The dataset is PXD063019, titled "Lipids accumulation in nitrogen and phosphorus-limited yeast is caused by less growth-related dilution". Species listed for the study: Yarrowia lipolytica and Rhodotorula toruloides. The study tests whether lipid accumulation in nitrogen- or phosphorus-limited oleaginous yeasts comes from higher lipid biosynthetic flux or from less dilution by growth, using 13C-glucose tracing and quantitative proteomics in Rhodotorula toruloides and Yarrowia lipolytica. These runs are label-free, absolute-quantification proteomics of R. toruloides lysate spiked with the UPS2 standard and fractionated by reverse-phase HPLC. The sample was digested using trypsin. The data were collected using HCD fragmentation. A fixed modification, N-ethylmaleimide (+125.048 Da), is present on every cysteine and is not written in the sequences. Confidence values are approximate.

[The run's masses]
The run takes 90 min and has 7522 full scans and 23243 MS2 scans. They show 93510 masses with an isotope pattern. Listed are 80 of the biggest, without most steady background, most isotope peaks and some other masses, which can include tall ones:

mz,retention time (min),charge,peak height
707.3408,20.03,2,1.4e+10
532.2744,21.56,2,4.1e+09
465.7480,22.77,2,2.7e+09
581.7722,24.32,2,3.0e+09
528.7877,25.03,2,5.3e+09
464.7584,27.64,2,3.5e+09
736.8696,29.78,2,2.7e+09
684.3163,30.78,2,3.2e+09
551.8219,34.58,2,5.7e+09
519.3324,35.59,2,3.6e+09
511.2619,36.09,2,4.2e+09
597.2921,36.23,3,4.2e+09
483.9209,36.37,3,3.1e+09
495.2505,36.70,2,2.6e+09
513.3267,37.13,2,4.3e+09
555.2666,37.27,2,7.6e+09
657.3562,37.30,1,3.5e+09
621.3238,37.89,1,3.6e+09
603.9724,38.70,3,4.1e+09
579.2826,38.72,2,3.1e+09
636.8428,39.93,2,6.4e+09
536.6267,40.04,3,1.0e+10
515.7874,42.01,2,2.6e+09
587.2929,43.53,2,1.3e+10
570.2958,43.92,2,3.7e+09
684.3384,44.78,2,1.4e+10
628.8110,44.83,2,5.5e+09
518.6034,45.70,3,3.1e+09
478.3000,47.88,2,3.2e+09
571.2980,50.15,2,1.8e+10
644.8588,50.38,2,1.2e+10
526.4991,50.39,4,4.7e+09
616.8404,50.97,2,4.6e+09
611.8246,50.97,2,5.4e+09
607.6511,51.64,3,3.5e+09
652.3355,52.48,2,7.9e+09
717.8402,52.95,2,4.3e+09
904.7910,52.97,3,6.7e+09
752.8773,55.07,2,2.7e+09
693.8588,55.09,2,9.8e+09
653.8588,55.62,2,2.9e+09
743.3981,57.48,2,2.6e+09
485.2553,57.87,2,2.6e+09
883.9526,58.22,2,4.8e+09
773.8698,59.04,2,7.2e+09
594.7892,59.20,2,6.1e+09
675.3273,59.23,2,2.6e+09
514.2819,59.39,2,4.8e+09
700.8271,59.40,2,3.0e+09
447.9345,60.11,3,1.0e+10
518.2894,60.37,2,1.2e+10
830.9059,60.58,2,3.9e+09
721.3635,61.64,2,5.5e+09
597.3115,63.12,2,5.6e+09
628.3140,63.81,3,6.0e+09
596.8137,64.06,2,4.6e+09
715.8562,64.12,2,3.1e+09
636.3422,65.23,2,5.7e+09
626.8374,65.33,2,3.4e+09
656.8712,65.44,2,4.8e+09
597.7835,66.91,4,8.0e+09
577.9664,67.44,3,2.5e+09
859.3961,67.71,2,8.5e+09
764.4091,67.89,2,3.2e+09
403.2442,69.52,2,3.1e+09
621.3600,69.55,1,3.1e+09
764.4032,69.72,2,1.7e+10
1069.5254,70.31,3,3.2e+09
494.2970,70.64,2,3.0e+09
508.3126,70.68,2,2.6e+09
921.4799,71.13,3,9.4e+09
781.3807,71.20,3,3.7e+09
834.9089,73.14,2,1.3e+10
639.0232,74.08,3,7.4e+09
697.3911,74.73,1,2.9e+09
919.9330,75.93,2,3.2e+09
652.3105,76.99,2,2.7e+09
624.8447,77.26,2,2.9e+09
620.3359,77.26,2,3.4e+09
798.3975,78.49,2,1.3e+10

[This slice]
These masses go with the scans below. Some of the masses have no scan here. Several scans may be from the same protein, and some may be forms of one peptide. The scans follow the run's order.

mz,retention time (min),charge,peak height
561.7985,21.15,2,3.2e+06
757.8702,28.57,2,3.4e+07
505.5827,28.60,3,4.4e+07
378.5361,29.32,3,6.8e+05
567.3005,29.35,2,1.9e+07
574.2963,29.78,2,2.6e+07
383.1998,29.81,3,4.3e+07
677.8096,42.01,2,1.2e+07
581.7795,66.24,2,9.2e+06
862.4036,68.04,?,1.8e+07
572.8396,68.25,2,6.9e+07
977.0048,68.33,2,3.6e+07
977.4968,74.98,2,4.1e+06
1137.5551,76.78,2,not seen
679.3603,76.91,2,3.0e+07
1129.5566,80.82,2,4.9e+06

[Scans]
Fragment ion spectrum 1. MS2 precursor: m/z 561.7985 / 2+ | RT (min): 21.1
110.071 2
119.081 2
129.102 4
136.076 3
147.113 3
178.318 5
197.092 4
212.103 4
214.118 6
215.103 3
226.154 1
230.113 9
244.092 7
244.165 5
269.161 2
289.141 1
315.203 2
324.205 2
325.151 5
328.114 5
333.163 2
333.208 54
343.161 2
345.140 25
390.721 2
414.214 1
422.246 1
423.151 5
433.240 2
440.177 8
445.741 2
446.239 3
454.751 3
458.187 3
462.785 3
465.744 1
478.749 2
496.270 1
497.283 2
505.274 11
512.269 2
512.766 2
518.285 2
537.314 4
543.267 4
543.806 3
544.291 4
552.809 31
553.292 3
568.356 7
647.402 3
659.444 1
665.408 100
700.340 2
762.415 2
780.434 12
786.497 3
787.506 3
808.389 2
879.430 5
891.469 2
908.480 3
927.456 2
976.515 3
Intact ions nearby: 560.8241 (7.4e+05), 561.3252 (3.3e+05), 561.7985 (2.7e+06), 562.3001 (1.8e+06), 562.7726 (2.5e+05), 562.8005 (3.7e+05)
Explained peaks: y(1) at 147.113 | y(2) at 244.165 | y(3) at 315.203 | y(5) at 568.356 | y(6) at 665.408 | y(6)^2 at 333.208 | y(7) at 780.434 | y(7)^2 at 390.721 | y(8)^2 at 454.751 | y(9)^2 at 505.274 | b(2) at 215.103 | b(3) at 343.161 | b(4) at 458.187 | b(7) at 808.389 | b(8) at 879.430 | y(1)-H2O at 129.102 | y(2)-H2O at 226.154 | y(8)-NH3 at 891.469 | y(8)-H2O^2 at 445.741 | y(8)-NH3^2 at 446.239 | y(9)-H2O^2 at 496.270 | b(2)-H2O at 197.092 | b(3)-H2O at 325.151 | b(4)-H2O at 440.177 | internal TQ-H2O at 212.103 | internal TQ at 230.113 | internal QD at 244.092 | internal TQD at 345.140
Candidate: [Acetyl]-ATQDPPRAPK, 99%
Protein: Transmembrane protein (FGENESH: predicted gene_6.529, A0A0K3CKL0)

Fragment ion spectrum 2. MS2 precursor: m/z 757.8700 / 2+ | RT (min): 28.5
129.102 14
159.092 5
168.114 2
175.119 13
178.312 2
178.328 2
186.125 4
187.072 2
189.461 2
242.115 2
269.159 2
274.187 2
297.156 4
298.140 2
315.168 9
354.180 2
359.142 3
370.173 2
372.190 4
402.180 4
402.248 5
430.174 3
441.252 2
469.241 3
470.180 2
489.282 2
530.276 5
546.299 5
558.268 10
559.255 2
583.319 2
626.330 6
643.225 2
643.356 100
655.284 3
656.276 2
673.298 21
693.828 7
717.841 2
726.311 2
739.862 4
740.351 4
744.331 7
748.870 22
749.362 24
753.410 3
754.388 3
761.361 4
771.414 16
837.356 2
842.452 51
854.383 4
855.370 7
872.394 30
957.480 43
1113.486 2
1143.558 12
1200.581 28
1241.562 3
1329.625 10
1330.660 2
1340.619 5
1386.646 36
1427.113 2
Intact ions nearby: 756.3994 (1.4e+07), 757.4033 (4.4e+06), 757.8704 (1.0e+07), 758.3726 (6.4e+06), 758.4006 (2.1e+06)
Explained peaks: y(1) at 175.119 | y(2) at 274.187 | y(4) at 402.248 | y(5) at 489.282 | y(6) at 546.299 | y(7) at 643.356 | y(8) at 771.414 | y(9) at 842.452 | y(10) at 957.480 | y(11) at 1143.558 | y(12) at 1200.581 | y(13) at 1329.625 | y(14) at 1386.646 | y(14)^2 at 693.828 | b(2) at 186.125 | b(3) at 315.168 | b(4) at 372.190 | b(5) at 558.268 | b(6) at 673.298 | b(7) at 744.331 | b(8) at 872.394 | b(13) at 1241.562 | b(14) at 1340.619 | y(7)-NH3 at 626.330 | y(8)-H2O at 753.410 | y(8)-NH3 at 754.388 | b(2)-H2O at 168.114 | b(3)-H2O at 297.156 | b(3)-NH3 at 298.140 | b(4)-H2O at 354.180 | b(6)-H2O at 655.284 | b(6)-NH3 at 656.276 | b(8)-H2O at 854.383 | b(8)-NH3 at 855.370 | a(5) at 530.276 | precursor-H2O^2 at 748.870 | precursor-NH3^2 at 749.362 | internal GE at 187.072 | internal PGS at 242.115 | internal QPGS at 370.173 | internal GEGW at 430.174 | internal PGSGAV at 469.241 | imm(W) at 159.092
Candidate: KGEGWDAQPGSGAVR, 99%
Protein: RHTO0S04e03158g1_1 (RHTO0S_04e03158g, A0A061AV22)

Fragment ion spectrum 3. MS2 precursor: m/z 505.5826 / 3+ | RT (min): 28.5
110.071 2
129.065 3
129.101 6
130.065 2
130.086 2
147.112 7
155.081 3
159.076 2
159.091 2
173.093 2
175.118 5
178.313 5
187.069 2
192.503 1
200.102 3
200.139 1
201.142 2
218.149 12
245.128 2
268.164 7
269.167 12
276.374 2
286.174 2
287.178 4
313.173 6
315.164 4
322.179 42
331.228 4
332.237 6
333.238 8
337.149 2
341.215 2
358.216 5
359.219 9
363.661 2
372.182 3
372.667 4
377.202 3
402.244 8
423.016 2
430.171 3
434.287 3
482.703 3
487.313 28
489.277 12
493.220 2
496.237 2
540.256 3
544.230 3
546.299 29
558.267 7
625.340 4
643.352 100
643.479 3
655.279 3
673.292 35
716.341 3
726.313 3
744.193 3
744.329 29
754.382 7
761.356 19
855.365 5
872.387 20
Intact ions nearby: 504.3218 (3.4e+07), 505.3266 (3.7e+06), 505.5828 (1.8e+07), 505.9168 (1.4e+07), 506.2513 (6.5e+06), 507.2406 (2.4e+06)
Same neutral mass as scan 2, in a different charge state and at about the same time. The peaks in common include that scan's b(6), b(7), b(8), y(1), y(4), y(5), y(6) and y(7).
Explained peaks: y(1) at 175.118 | y(4) at 402.244 | y(5) at 489.277 | y(6) at 546.299 | y(7) at 643.352 | y(7)^2 at 322.179 | b(3) at 315.164 | b(4) at 372.182 | b(5) at 558.267 | b(6) at 673.292 | b(6)^2 at 337.149 | b(7) at 744.329 | b(7)^2 at 372.667 | b(8) at 872.387 | y(7)-H2O at 625.340 | y(7)-H2O^2 at 313.173 | y(8)-NH3 at 754.382 | y(8)-H2O^2 at 377.202 | b(5)-H2O at 540.256 | b(6)-H2O at 655.279 | b(7)-H2O at 726.313 | b(7)-H2O^2 at 363.661 | b(8)-NH3 at 855.365 | internal GA at 129.065 | internal PG at 155.081 | internal GE-CO at 159.076 | internal GE at 187.069 | internal AQ at 200.102 | internal GEGW at 430.171 | imm(W) at 159.091
Candidate: KGEGWDAQPGSGAVR, 99%
Protein: RHTO0S04e03158g1_1 (RHTO0S_04e03158g, A0A061AV22)

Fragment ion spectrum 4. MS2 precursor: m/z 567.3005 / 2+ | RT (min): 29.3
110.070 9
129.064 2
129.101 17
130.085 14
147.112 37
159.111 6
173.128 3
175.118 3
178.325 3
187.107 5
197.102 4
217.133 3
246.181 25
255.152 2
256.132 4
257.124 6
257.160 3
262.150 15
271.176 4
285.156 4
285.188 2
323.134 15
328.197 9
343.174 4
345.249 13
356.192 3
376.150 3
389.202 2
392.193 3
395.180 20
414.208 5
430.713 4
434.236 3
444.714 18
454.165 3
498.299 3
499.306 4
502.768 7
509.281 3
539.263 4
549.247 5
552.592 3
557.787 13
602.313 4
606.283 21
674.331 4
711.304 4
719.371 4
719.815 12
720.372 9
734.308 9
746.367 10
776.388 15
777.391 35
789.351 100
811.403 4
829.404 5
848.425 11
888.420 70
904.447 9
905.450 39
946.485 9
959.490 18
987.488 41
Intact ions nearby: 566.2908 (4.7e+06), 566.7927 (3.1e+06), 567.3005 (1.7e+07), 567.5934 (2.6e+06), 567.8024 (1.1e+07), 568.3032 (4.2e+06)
Explained peaks: y(1) at 147.112 | y(2) at 246.181 | y(3) at 345.249 | b(3) at 343.174 | b(4) at 414.208 | b(5)^2 at 256.132 | b(6) at 674.331 | b(7) at 789.351 | b(7)^2 at 395.180 | b(8) at 888.420 | b(8)^2 at 444.714 | b(9) at 987.488 | y(1)-H2O at 129.101 | y(1)-NH3 at 130.085 | b(2)-NH3 at 197.102 | a(9) at 959.490 | internal PYD at 376.150
Candidate: GREAPYDVVK, 90%
Protein: RHTO0S04e03158g1_1 (RHTO0S_04e03158g, A0A061AV22)

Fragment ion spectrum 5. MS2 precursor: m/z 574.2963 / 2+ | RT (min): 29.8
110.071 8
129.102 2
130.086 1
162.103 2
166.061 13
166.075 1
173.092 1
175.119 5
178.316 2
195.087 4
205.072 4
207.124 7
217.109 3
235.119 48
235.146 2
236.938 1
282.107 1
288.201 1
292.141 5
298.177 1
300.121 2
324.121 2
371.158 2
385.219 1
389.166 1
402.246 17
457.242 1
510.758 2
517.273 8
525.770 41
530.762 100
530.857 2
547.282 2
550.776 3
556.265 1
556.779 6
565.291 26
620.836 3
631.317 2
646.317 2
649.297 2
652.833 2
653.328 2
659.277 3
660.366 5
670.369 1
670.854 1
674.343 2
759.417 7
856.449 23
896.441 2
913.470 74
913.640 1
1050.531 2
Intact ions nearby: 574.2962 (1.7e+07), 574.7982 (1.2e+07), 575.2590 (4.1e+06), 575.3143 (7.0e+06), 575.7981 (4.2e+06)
Explained peaks: y(1) at 175.119 | y(2) at 288.201 | y(3) at 402.246 | y(4) at 517.273 | y(5) at 646.317 | y(7) at 856.449 | y(8) at 913.470 | y(8)^2 at 457.242 | y(9) at 1050.531 | y(9)^2 at 525.770 | b(2) at 235.119 | b(3) at 292.141 | b(6) at 631.317 | y(3)-NH3 at 385.219 | y(8)-NH3 at 896.441 | b(2)-H2O at 217.109 | a(2) at 207.124 | precursor-H2O^2 at 565.291 | internal HG at 195.087 | imm(H) at 110.071
Candidate: PHGPLEDNLR, 99%
Protein: Uncharacterized protein (FGENESH: predicted gene_2.205, A0A0K3C9G5)

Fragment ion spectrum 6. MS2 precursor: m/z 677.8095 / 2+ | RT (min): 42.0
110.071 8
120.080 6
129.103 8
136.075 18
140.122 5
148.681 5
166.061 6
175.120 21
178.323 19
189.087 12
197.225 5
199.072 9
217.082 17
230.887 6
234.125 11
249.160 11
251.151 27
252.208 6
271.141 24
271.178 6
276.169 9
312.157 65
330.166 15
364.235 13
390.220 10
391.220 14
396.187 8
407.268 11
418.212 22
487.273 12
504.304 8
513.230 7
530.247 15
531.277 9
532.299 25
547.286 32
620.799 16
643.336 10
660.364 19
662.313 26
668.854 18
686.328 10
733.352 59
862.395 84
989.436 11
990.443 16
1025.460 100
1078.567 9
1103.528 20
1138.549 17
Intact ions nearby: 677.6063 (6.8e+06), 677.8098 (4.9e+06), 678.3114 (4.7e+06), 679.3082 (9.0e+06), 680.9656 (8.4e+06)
Explained peaks: y(1) at 175.120 | y(5) at 547.286 | y(6) at 662.313 | y(7) at 733.352 | y(8) at 862.395 | y(9) at 1025.460 | y(9)^2 at 513.230 | y(10) at 1138.549 | b(2) at 217.082 | b(3) at 330.166 | b(2)-H2O at 199.072 | b(3)-H2O at 312.157 | a(2) at 189.087 | imm(Y) at 136.075
Candidate: DTLYEADGSIDR, 99%
Protein: t-SNARE coiled-coil homology domain-containing protein (AAT19DRAFT_9111, A0A2T0AJ58)

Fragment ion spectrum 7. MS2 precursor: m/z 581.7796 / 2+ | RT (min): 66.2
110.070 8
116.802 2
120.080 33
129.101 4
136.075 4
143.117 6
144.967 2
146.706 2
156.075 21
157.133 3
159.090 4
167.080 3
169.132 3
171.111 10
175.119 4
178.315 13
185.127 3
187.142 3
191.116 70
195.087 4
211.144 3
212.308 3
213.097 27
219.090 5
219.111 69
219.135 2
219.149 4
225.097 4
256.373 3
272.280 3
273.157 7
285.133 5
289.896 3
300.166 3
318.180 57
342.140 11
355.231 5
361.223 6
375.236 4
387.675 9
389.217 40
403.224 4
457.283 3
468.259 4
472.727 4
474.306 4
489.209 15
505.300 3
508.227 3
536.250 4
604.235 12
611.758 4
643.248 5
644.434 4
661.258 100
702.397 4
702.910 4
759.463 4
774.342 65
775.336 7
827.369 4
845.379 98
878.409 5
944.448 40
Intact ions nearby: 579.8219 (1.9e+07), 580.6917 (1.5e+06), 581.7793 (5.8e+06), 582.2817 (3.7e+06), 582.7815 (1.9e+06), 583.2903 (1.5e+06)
Explained peaks: y(1) at 156.075 | y(2) at 213.097 | y(3) at 342.140 | y(4) at 489.209 | y(5) at 604.235 | y(6) at 661.258 | y(7) at 774.342 | y(7)^2 at 387.675 | y(8) at 845.379 | y(9) at 944.448 | y(9)^2 at 472.727 | b(2) at 219.111 | b(3) at 318.180 | b(4) at 389.217 | y(2)-H2O at 195.087 | y(6)-H2O at 643.248 | y(8)-H2O at 827.369 | b(3)-H2O at 300.166 | a(2) at 191.116 | a(4) at 361.223 | internal VA-CO at 143.117 | internal AI-CO at 157.133 | internal VA at 171.111 | internal AI at 185.127 | imm(H) at 110.070 | imm(F) at 120.080
Candidate: AFVAIGDFEGH, 99%
Protein: Small ribosomal subunit protein uS5 (FGENESH: predicted gene_3.548, A0A061AXW8)

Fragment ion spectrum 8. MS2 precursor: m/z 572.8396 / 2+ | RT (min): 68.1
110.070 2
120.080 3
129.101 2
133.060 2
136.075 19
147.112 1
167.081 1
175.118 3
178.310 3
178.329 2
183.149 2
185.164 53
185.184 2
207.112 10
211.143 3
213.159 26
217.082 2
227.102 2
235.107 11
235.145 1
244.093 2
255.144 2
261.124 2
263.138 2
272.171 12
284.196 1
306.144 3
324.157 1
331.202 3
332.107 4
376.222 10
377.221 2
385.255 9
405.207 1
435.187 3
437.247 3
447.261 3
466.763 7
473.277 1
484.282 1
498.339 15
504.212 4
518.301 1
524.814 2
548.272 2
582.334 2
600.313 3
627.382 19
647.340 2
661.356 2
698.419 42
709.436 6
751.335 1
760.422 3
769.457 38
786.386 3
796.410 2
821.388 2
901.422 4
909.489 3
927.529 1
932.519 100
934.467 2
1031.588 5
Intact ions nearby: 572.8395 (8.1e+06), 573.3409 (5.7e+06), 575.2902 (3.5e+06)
Explained peaks: y(1) at 175.118 | y(2) at 272.171 | y(3) at 385.255 | y(4) at 498.339 | y(5) at 627.382 | y(6) at 698.419 | y(7) at 769.457 | y(8) at 932.519 | y(8)^2 at 466.763 | y(9) at 1031.588 | b(2) at 213.159 | b(3) at 376.222 | b(4) at 447.261 | b(5) at 518.301 | b(6) at 647.340 | b(7) at 760.422 | y(2)-NH3 at 255.144 | a(2) at 185.164 | internal LP-CO at 183.149 | internal YA-CO at 207.112 | internal LP at 211.143 | internal YA at 235.107 | internal VY-CO at 235.145 | internal VY at 263.138 | internal YAA at 306.144 | internal YAAE at 435.187 | imm(Y) at 136.075
Candidate: LVYAAELLPR, 99%
Protein: Proteophosphoglycan 5 (FGENESH: predicted gene_15.211, A0A0K3CN60)

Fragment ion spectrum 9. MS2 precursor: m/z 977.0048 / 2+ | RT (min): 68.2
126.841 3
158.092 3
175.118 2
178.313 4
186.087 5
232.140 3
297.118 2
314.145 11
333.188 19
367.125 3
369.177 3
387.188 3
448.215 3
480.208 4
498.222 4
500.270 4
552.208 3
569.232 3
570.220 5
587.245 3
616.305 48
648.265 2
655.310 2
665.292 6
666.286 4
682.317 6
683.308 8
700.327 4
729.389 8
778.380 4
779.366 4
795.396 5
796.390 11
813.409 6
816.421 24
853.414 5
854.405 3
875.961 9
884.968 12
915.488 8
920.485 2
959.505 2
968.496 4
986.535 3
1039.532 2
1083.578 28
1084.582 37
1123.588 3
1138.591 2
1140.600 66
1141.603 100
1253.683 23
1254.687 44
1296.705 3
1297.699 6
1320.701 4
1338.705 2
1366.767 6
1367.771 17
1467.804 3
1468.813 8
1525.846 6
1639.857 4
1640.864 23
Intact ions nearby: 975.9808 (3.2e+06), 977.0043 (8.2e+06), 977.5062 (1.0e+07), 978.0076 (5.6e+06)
Explained peaks: y(1) at 175.118 | y(2) at 232.140 | y(3) at 333.188 | y(4) at 448.215 | y(6) at 616.305 | y(7) at 729.389 | y(8) at 816.421 | y(9) at 915.488 | y(10) at 986.535 | y(11) at 1083.578 | y(12) at 1140.600 | y(13) at 1253.683 | y(14) at 1366.767 | y(15) at 1467.804 | y(17) at 1639.857 | b(2) at 186.087 | b(3) at 314.145 | b(6) at 587.245 | b(7) at 700.327 | b(8) at 813.409 | b(3)-NH3 at 297.118 | b(6)-H2O at 569.232 | b(6)-NH3 at 570.220 | b(7)-H2O at 682.317 | b(8)-H2O at 795.396 | b(8)-NH3 at 796.390 | a(2) at 158.092 | precursor-NH3^2 at 968.496 | internal DGTL at 387.188 | y(11) iso1 at 1084.582
Candidate: NAQDGTLLGPAVSLPADTGR, 99%
Protein: FGENESH: predicted gene_12.155 protein (FGENESH: predicted gene_12.155, A0A0K3CKD9)

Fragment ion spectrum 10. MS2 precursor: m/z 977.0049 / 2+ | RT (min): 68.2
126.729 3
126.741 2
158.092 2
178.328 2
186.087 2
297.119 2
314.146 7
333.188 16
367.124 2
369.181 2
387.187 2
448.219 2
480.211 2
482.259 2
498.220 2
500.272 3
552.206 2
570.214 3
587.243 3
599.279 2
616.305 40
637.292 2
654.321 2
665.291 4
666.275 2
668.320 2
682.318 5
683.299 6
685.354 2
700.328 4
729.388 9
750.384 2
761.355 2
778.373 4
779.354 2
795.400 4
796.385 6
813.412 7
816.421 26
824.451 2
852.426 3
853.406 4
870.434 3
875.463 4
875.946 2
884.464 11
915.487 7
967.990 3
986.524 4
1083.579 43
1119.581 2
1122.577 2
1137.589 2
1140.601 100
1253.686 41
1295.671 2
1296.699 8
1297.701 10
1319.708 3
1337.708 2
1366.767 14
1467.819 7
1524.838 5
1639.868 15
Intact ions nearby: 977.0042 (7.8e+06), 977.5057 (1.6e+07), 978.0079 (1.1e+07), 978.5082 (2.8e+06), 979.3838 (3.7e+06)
Same precursor as scan 9 and at about the same time. Recurring here: scan 9's y(9), y(10), y(11), y(12), y(13), y(14), y(15) and y(17).
Explained peaks: y(3) at 333.188 | y(4) at 448.219 | y(6) at 616.305 | y(7) at 729.388 | y(8) at 816.421 | y(9) at 915.487 | y(10) at 986.524 | y(11) at 1083.579 | y(12) at 1140.601 | y(13) at 1253.686 | y(14) at 1366.767 | y(15) at 1467.819 | y(16) at 1524.838 | y(17) at 1639.868 | y(18)^2 at 884.464 | b(2) at 186.087 | b(3) at 314.146 | b(6) at 587.243 | b(7) at 700.328 | b(8) at 813.412 | b(9) at 870.434 | b(12) at 1137.589 | b(14) at 1337.708 | y(6)-NH3 at 599.279 | y(18)-H2O^2 at 875.463 | y(18)-NH3^2 at 875.946 | b(3)-NH3 at 297.119 | b(6)-NH3 at 570.214 | b(7)-H2O at 682.318 | b(7)-NH3 at 683.299 | b(8)-H2O at 795.400 | b(8)-NH3 at 796.385 | b(9)-H2O at 852.426 | b(9)-NH3 at 853.406 | b(12)-H2O at 1119.581 | a(2) at 158.092 | internal DGTL at 387.187
Candidate: NAQDGTLLGPAVSLPADTGR, 99%
Protein: FGENESH: predicted gene_12.155 protein (FGENESH: predicted gene_12.155, A0A0K3CKD9)

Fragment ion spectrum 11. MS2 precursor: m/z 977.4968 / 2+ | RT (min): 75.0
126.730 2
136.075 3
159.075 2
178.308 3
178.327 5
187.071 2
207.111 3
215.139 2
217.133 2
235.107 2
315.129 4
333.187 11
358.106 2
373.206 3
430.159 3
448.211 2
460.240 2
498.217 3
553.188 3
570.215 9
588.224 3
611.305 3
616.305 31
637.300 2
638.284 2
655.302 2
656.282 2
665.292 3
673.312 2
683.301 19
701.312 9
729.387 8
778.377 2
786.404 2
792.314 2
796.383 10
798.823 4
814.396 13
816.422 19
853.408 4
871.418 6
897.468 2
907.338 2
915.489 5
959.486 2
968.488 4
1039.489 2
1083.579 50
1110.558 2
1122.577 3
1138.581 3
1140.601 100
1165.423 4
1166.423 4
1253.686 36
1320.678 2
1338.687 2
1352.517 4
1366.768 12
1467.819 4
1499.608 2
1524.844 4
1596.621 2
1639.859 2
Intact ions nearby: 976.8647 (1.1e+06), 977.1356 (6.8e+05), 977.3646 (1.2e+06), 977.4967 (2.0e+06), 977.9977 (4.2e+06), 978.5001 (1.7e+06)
Compared with scan 10, the neutral mass is about 0.98 Da heavier. Shared peaks include that scan's y(9), y(11), y(12), y(13), y(14), y(15), y(16) and y(17). Shifted by that mass: scan 10's b(2) to 187.071, b(3) to 315.129, b(6) to 588.224, b(7) to 701.312, b(8) to 814.396.
Explained peaks: y(3) at 333.187 | y(4) at 448.211 | y(6) at 616.305 | y(7) at 729.387 | y(8) at 816.422 | y(9) at 915.489 | y(11) at 1083.579 | y(12) at 1140.601 | y(13) at 1253.686 | y(14) at 1366.768 | y(15) at 1467.819 | y(16) at 1524.844 | y(17) at 1639.859 | b(2) at 187.071 | b(3) at 315.129 | b(4) at 430.159 | b(6) at 588.224 | b(7) at 701.312 | b(8) at 814.396 | b(9) at 871.418 | b(11) at 1039.489 | b(12) at 1138.581 | b(14) at 1338.687 | y(9)-H2O at 897.468 | y(12)-H2O at 1122.577 | b(6)-H2O at 570.215 | b(7)-H2O at 683.301 | b(8)-H2O at 796.383 | b(9)-H2O at 853.408 | b(14)-H2O at 1320.678 | a(2) at 159.075 | a(7) at 673.312 | a(8) at 786.404 | precursor-H2O^2 at 968.488 | internal TL at 215.139
Candidate: N[Deamidated]AQDGTLLGPAVSLPADTGR, 99%
Protein: FGENESH: predicted gene_12.155 protein (FGENESH: predicted gene_12.155, A0A0K3CKD9)

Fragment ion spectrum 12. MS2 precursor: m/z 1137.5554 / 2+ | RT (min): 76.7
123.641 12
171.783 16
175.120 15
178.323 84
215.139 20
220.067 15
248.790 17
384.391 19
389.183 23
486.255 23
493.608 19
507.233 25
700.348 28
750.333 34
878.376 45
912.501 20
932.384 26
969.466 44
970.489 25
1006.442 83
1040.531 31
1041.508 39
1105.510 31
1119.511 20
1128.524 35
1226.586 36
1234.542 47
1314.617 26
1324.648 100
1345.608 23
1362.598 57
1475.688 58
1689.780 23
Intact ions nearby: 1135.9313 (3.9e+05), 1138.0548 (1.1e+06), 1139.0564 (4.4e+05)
Explained peaks: y(1) at 175.120 | y(4) at 507.233 | y(7) at 878.376 | y(8) at 1006.442 | y(9) at 1105.510 | y(10) at 1234.542 | y(11) at 1362.598 | y(12) at 1475.688 | y(14) at 1689.780 | b(2) at 215.139 | b(5) at 486.255 | b(7) at 700.348 | b(9) at 912.501 | y(9)-CH4SO at 1041.508
Candidate: TLEAAVDVLQEVQQNEGM[Oxidation]QR, 99%
Protein: GPI biosynthesis protein family Pig-F-domain containing protein (FGENESH: predicted gene_1.499, A0A0K3C735)

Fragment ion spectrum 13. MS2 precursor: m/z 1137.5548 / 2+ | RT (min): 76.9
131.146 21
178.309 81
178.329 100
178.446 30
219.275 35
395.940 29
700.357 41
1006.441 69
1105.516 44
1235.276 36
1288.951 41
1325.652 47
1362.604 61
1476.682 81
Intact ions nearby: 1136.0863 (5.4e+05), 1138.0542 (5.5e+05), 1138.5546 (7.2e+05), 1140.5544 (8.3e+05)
Same precursor as scan 12 and at about the same time. Recurring here: that scan's b(7), y(8), y(9) and y(11).
Explained peaks: y(8) at 1006.441 | y(9) at 1105.516 | y(11) at 1362.604 | b(7) at 700.357
Candidate: TLEAAVDVLQEVQQNEGM[Oxidation]QR, 60%
Protein: GPI biosynthesis protein family Pig-F-domain containing protein (FGENESH: predicted gene_1.499, A0A0K3C735), if the peptide is right

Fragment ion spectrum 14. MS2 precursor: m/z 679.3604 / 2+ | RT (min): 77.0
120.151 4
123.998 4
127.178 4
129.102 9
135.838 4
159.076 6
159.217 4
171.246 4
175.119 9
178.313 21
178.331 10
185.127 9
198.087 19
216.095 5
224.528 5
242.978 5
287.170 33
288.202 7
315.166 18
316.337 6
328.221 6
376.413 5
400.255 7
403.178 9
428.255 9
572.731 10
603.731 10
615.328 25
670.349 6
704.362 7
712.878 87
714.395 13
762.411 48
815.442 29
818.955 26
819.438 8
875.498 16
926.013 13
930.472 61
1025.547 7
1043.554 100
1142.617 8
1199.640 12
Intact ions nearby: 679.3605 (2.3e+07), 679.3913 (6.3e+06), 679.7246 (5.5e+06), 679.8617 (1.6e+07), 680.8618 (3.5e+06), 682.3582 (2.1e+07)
Explained peaks: y(1) at 175.119 | y(2) at 403.178 | y(4) at 615.328 | y(5) at 714.395 | y(6) at 815.442 | y(7) at 930.472 | y(8) at 1043.554 | y(9) at 1142.617 | y(10) at 1199.640 | b(2) at 159.076 | b(3) at 216.095 | b(4) at 315.166 | y(8)-H2O at 1025.547 | b(3)-H2O at 198.087 | a(4) at 287.170 | precursor-H2O^2 at 670.349
Candidate: ASGVLDTVLVCR, 99%
Protein: RHTO0S05e00122g1_1 (RHTO0S_05e00122g, A0A061AXW1)

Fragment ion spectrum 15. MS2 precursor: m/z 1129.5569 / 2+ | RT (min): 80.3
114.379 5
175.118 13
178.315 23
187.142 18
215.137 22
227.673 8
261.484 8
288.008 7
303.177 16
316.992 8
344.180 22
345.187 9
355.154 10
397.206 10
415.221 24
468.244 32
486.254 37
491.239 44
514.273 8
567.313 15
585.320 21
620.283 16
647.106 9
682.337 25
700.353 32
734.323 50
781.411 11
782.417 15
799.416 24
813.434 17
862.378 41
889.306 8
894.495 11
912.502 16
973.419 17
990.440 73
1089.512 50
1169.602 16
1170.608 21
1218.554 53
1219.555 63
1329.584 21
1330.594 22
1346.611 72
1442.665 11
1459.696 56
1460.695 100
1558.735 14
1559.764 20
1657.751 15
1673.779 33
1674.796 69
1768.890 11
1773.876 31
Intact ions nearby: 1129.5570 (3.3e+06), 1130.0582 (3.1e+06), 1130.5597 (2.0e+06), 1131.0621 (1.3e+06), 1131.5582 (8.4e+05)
Compared with scan 12, this peptide measures about 16.00 Da lighter. Recurring here: scan 12's b(2), b(5), b(7), b(9) and y(1). Moved by the same mass: that scan's y(4) to 491.239, y(7) to 862.378, y(8) to 990.440, y(9) to 1089.512, y(10) to 1218.554.
Explained peaks: y(1) at 175.118 | y(2) at 303.177 | y(4) at 491.239 | y(5) at 620.283 | y(6) at 734.323 | y(7) at 862.378 | y(8) at 990.440 | y(9) at 1089.512 | y(10) at 1218.554 | y(11) at 1346.611 | y(12) at 1459.696 | y(13) at 1558.735 | y(14) at 1673.779 | b(2) at 215.137 | b(3) at 344.180 | b(4) at 415.221 | b(5) at 486.254 | b(6) at 585.320 | b(7) at 700.353 | b(8) at 799.416 | b(9) at 912.502 | b(11) at 1169.602 | y(8)-NH3 at 973.419 | y(11)-NH3 at 1329.584 | y(12)-NH3 at 1442.665 | b(4)-H2O at 397.206 | b(5)-H2O at 468.244 | b(6)-H2O at 567.313 | b(7)-H2O at 682.337 | b(8)-H2O at 781.411 | b(9)-H2O at 894.495 | a(2) at 187.142 | b(11) iso1 at 1170.608 | y(10) iso1 at 1219.555 | y(11)-NH3 iso1 at 1330.594
Candidate: TLEAAVDVLQEVQQNEGMQR, 99%
Protein: GPI biosynthesis protein family Pig-F-domain containing protein (FGENESH: predicted gene_1.499, A0A0K3C735)

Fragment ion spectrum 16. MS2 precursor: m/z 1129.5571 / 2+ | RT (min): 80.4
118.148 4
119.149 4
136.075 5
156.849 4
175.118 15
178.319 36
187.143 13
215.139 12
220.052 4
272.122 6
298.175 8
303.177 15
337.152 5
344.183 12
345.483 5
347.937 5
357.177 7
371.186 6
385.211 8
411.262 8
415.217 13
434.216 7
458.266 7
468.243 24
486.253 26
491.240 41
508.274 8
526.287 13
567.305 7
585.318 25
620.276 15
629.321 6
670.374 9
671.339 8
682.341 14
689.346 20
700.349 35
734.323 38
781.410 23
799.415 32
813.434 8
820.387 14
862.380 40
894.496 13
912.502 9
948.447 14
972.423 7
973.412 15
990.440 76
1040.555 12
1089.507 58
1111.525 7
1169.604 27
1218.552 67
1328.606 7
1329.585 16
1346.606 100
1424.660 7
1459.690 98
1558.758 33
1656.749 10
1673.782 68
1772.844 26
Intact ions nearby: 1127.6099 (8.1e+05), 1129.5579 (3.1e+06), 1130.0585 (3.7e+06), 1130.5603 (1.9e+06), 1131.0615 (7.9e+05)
Same precursor as scan 15 and at about the same time. Shared peaks include that scan's y(7), y(8), y(9), y(10), y(11), y(12), y(13) and y(14).
Explained peaks: y(1) at 175.118 | y(2) at 303.177 | y(3) at 434.216 | y(4) at 491.240 | y(5) at 620.276 | y(6) at 734.323 | y(7) at 862.380 | y(8) at 990.440 | y(9) at 1089.507 | y(10) at 1218.552 | y(11) at 1346.606 | y(12) at 1459.690 | y(13) at 1558.758 | y(14) at 1673.782 | y(15) at 1772.844 | b(2) at 215.139 | b(3) at 344.183 | b(4) at 415.217 | b(5) at 486.253 | b(6) at 585.318 | b(7) at 700.349 | b(8) at 799.415 | b(9) at 912.502 | b(10) at 1040.555 | b(11) at 1169.604 | y(8)-H2O at 972.423 | y(8)-NH3 at 973.412 | y(11)-H2O at 1328.606 | y(11)-NH3 at 1329.585 | y(14)-NH3 at 1656.749 | b(5)-H2O at 468.243 | b(6)-H2O at 567.305 | b(7)-H2O at 682.341 | b(8)-H2O at 781.410 | b(9)-H2O at 894.496 | a(2) at 187.143 | internal EAA at 272.122 | internal QEV at 357.177
Candidate: TLEAAVDVLQEVQQNEGMQR, 99%
Protein: GPI biosynthesis protein family Pig-F-domain containing protein (FGENESH: predicted gene_1.499, A0A0K3C735)

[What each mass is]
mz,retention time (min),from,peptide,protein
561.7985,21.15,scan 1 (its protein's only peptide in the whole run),[Acetyl]-ATQDPPRAPK,Transmembrane protein (A0A0K3CKL0) (rests on one peptide)
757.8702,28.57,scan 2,KGEGWDAQPGSGAVR,RHTO0S04e03158g1_1 (A0A061AV22)
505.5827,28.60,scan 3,KGEGWDAQPGSGAVR,RHTO0S04e03158g1_1 (A0A061AV22)
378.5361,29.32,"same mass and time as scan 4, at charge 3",GREAPYDVVK,RHTO0S04e03158g1_1 (A0A061AV22)
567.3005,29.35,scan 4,GREAPYDVVK,RHTO0S04e03158g1_1 (A0A061AV22)
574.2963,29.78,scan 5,PHGPLEDNLR,Uncharacterized protein (A0A0K3C9G5)
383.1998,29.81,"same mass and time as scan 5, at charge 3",PHGPLEDNLR,Uncharacterized protein (A0A0K3C9G5)
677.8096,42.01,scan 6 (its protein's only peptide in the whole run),DTLYEADGSIDR,t-SNARE coiled-coil homology domain-containing protein (A0A2T0AJ58) (rests on one peptide)
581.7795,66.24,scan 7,AFVAIGDFEGH,Small ribosomal subunit protein uS5 (A0A061AXW8)
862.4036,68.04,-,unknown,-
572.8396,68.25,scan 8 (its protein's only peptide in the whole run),LVYAAELLPR,Proteophosphoglycan 5 (A0A0K3CN60) (rests on one peptide)
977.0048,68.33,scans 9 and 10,NAQDGTLLGPAVSLPADTGR,FGENESH: predicted gene_12.155 protein (A0A0K3CKD9)
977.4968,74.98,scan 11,N[Deamidated]AQDGTLLGPAVSLPADTGR,FGENESH: predicted gene_12.155 protein (A0A0K3CKD9)
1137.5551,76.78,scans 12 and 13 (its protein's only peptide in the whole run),TLEAAVDVLQEVQQNEGM[Oxidation]QR,GPI biosynthesis protein family Pig-F-domain containing protein (A0A0K3C735) (rests on one peptide)
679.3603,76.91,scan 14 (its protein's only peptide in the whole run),ASGVLDTVLVCR,RHTO0S05e00122g1_1 (A0A061AXW1) (rests on one peptide)
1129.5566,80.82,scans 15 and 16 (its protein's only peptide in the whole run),TLEAAVDVLQEVQQNEGMQR,GPI biosynthesis protein family Pig-F-domain containing protein (A0A0K3C735) (rests on one peptide)

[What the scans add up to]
- Scans 2, 3 and 4: 2 peptides of RHTO0S04e03158g1_1 (RHTO0S_04e03158g, A0A061AV22). These scans cover residues 83-97 and 240-249 of its 376 residues.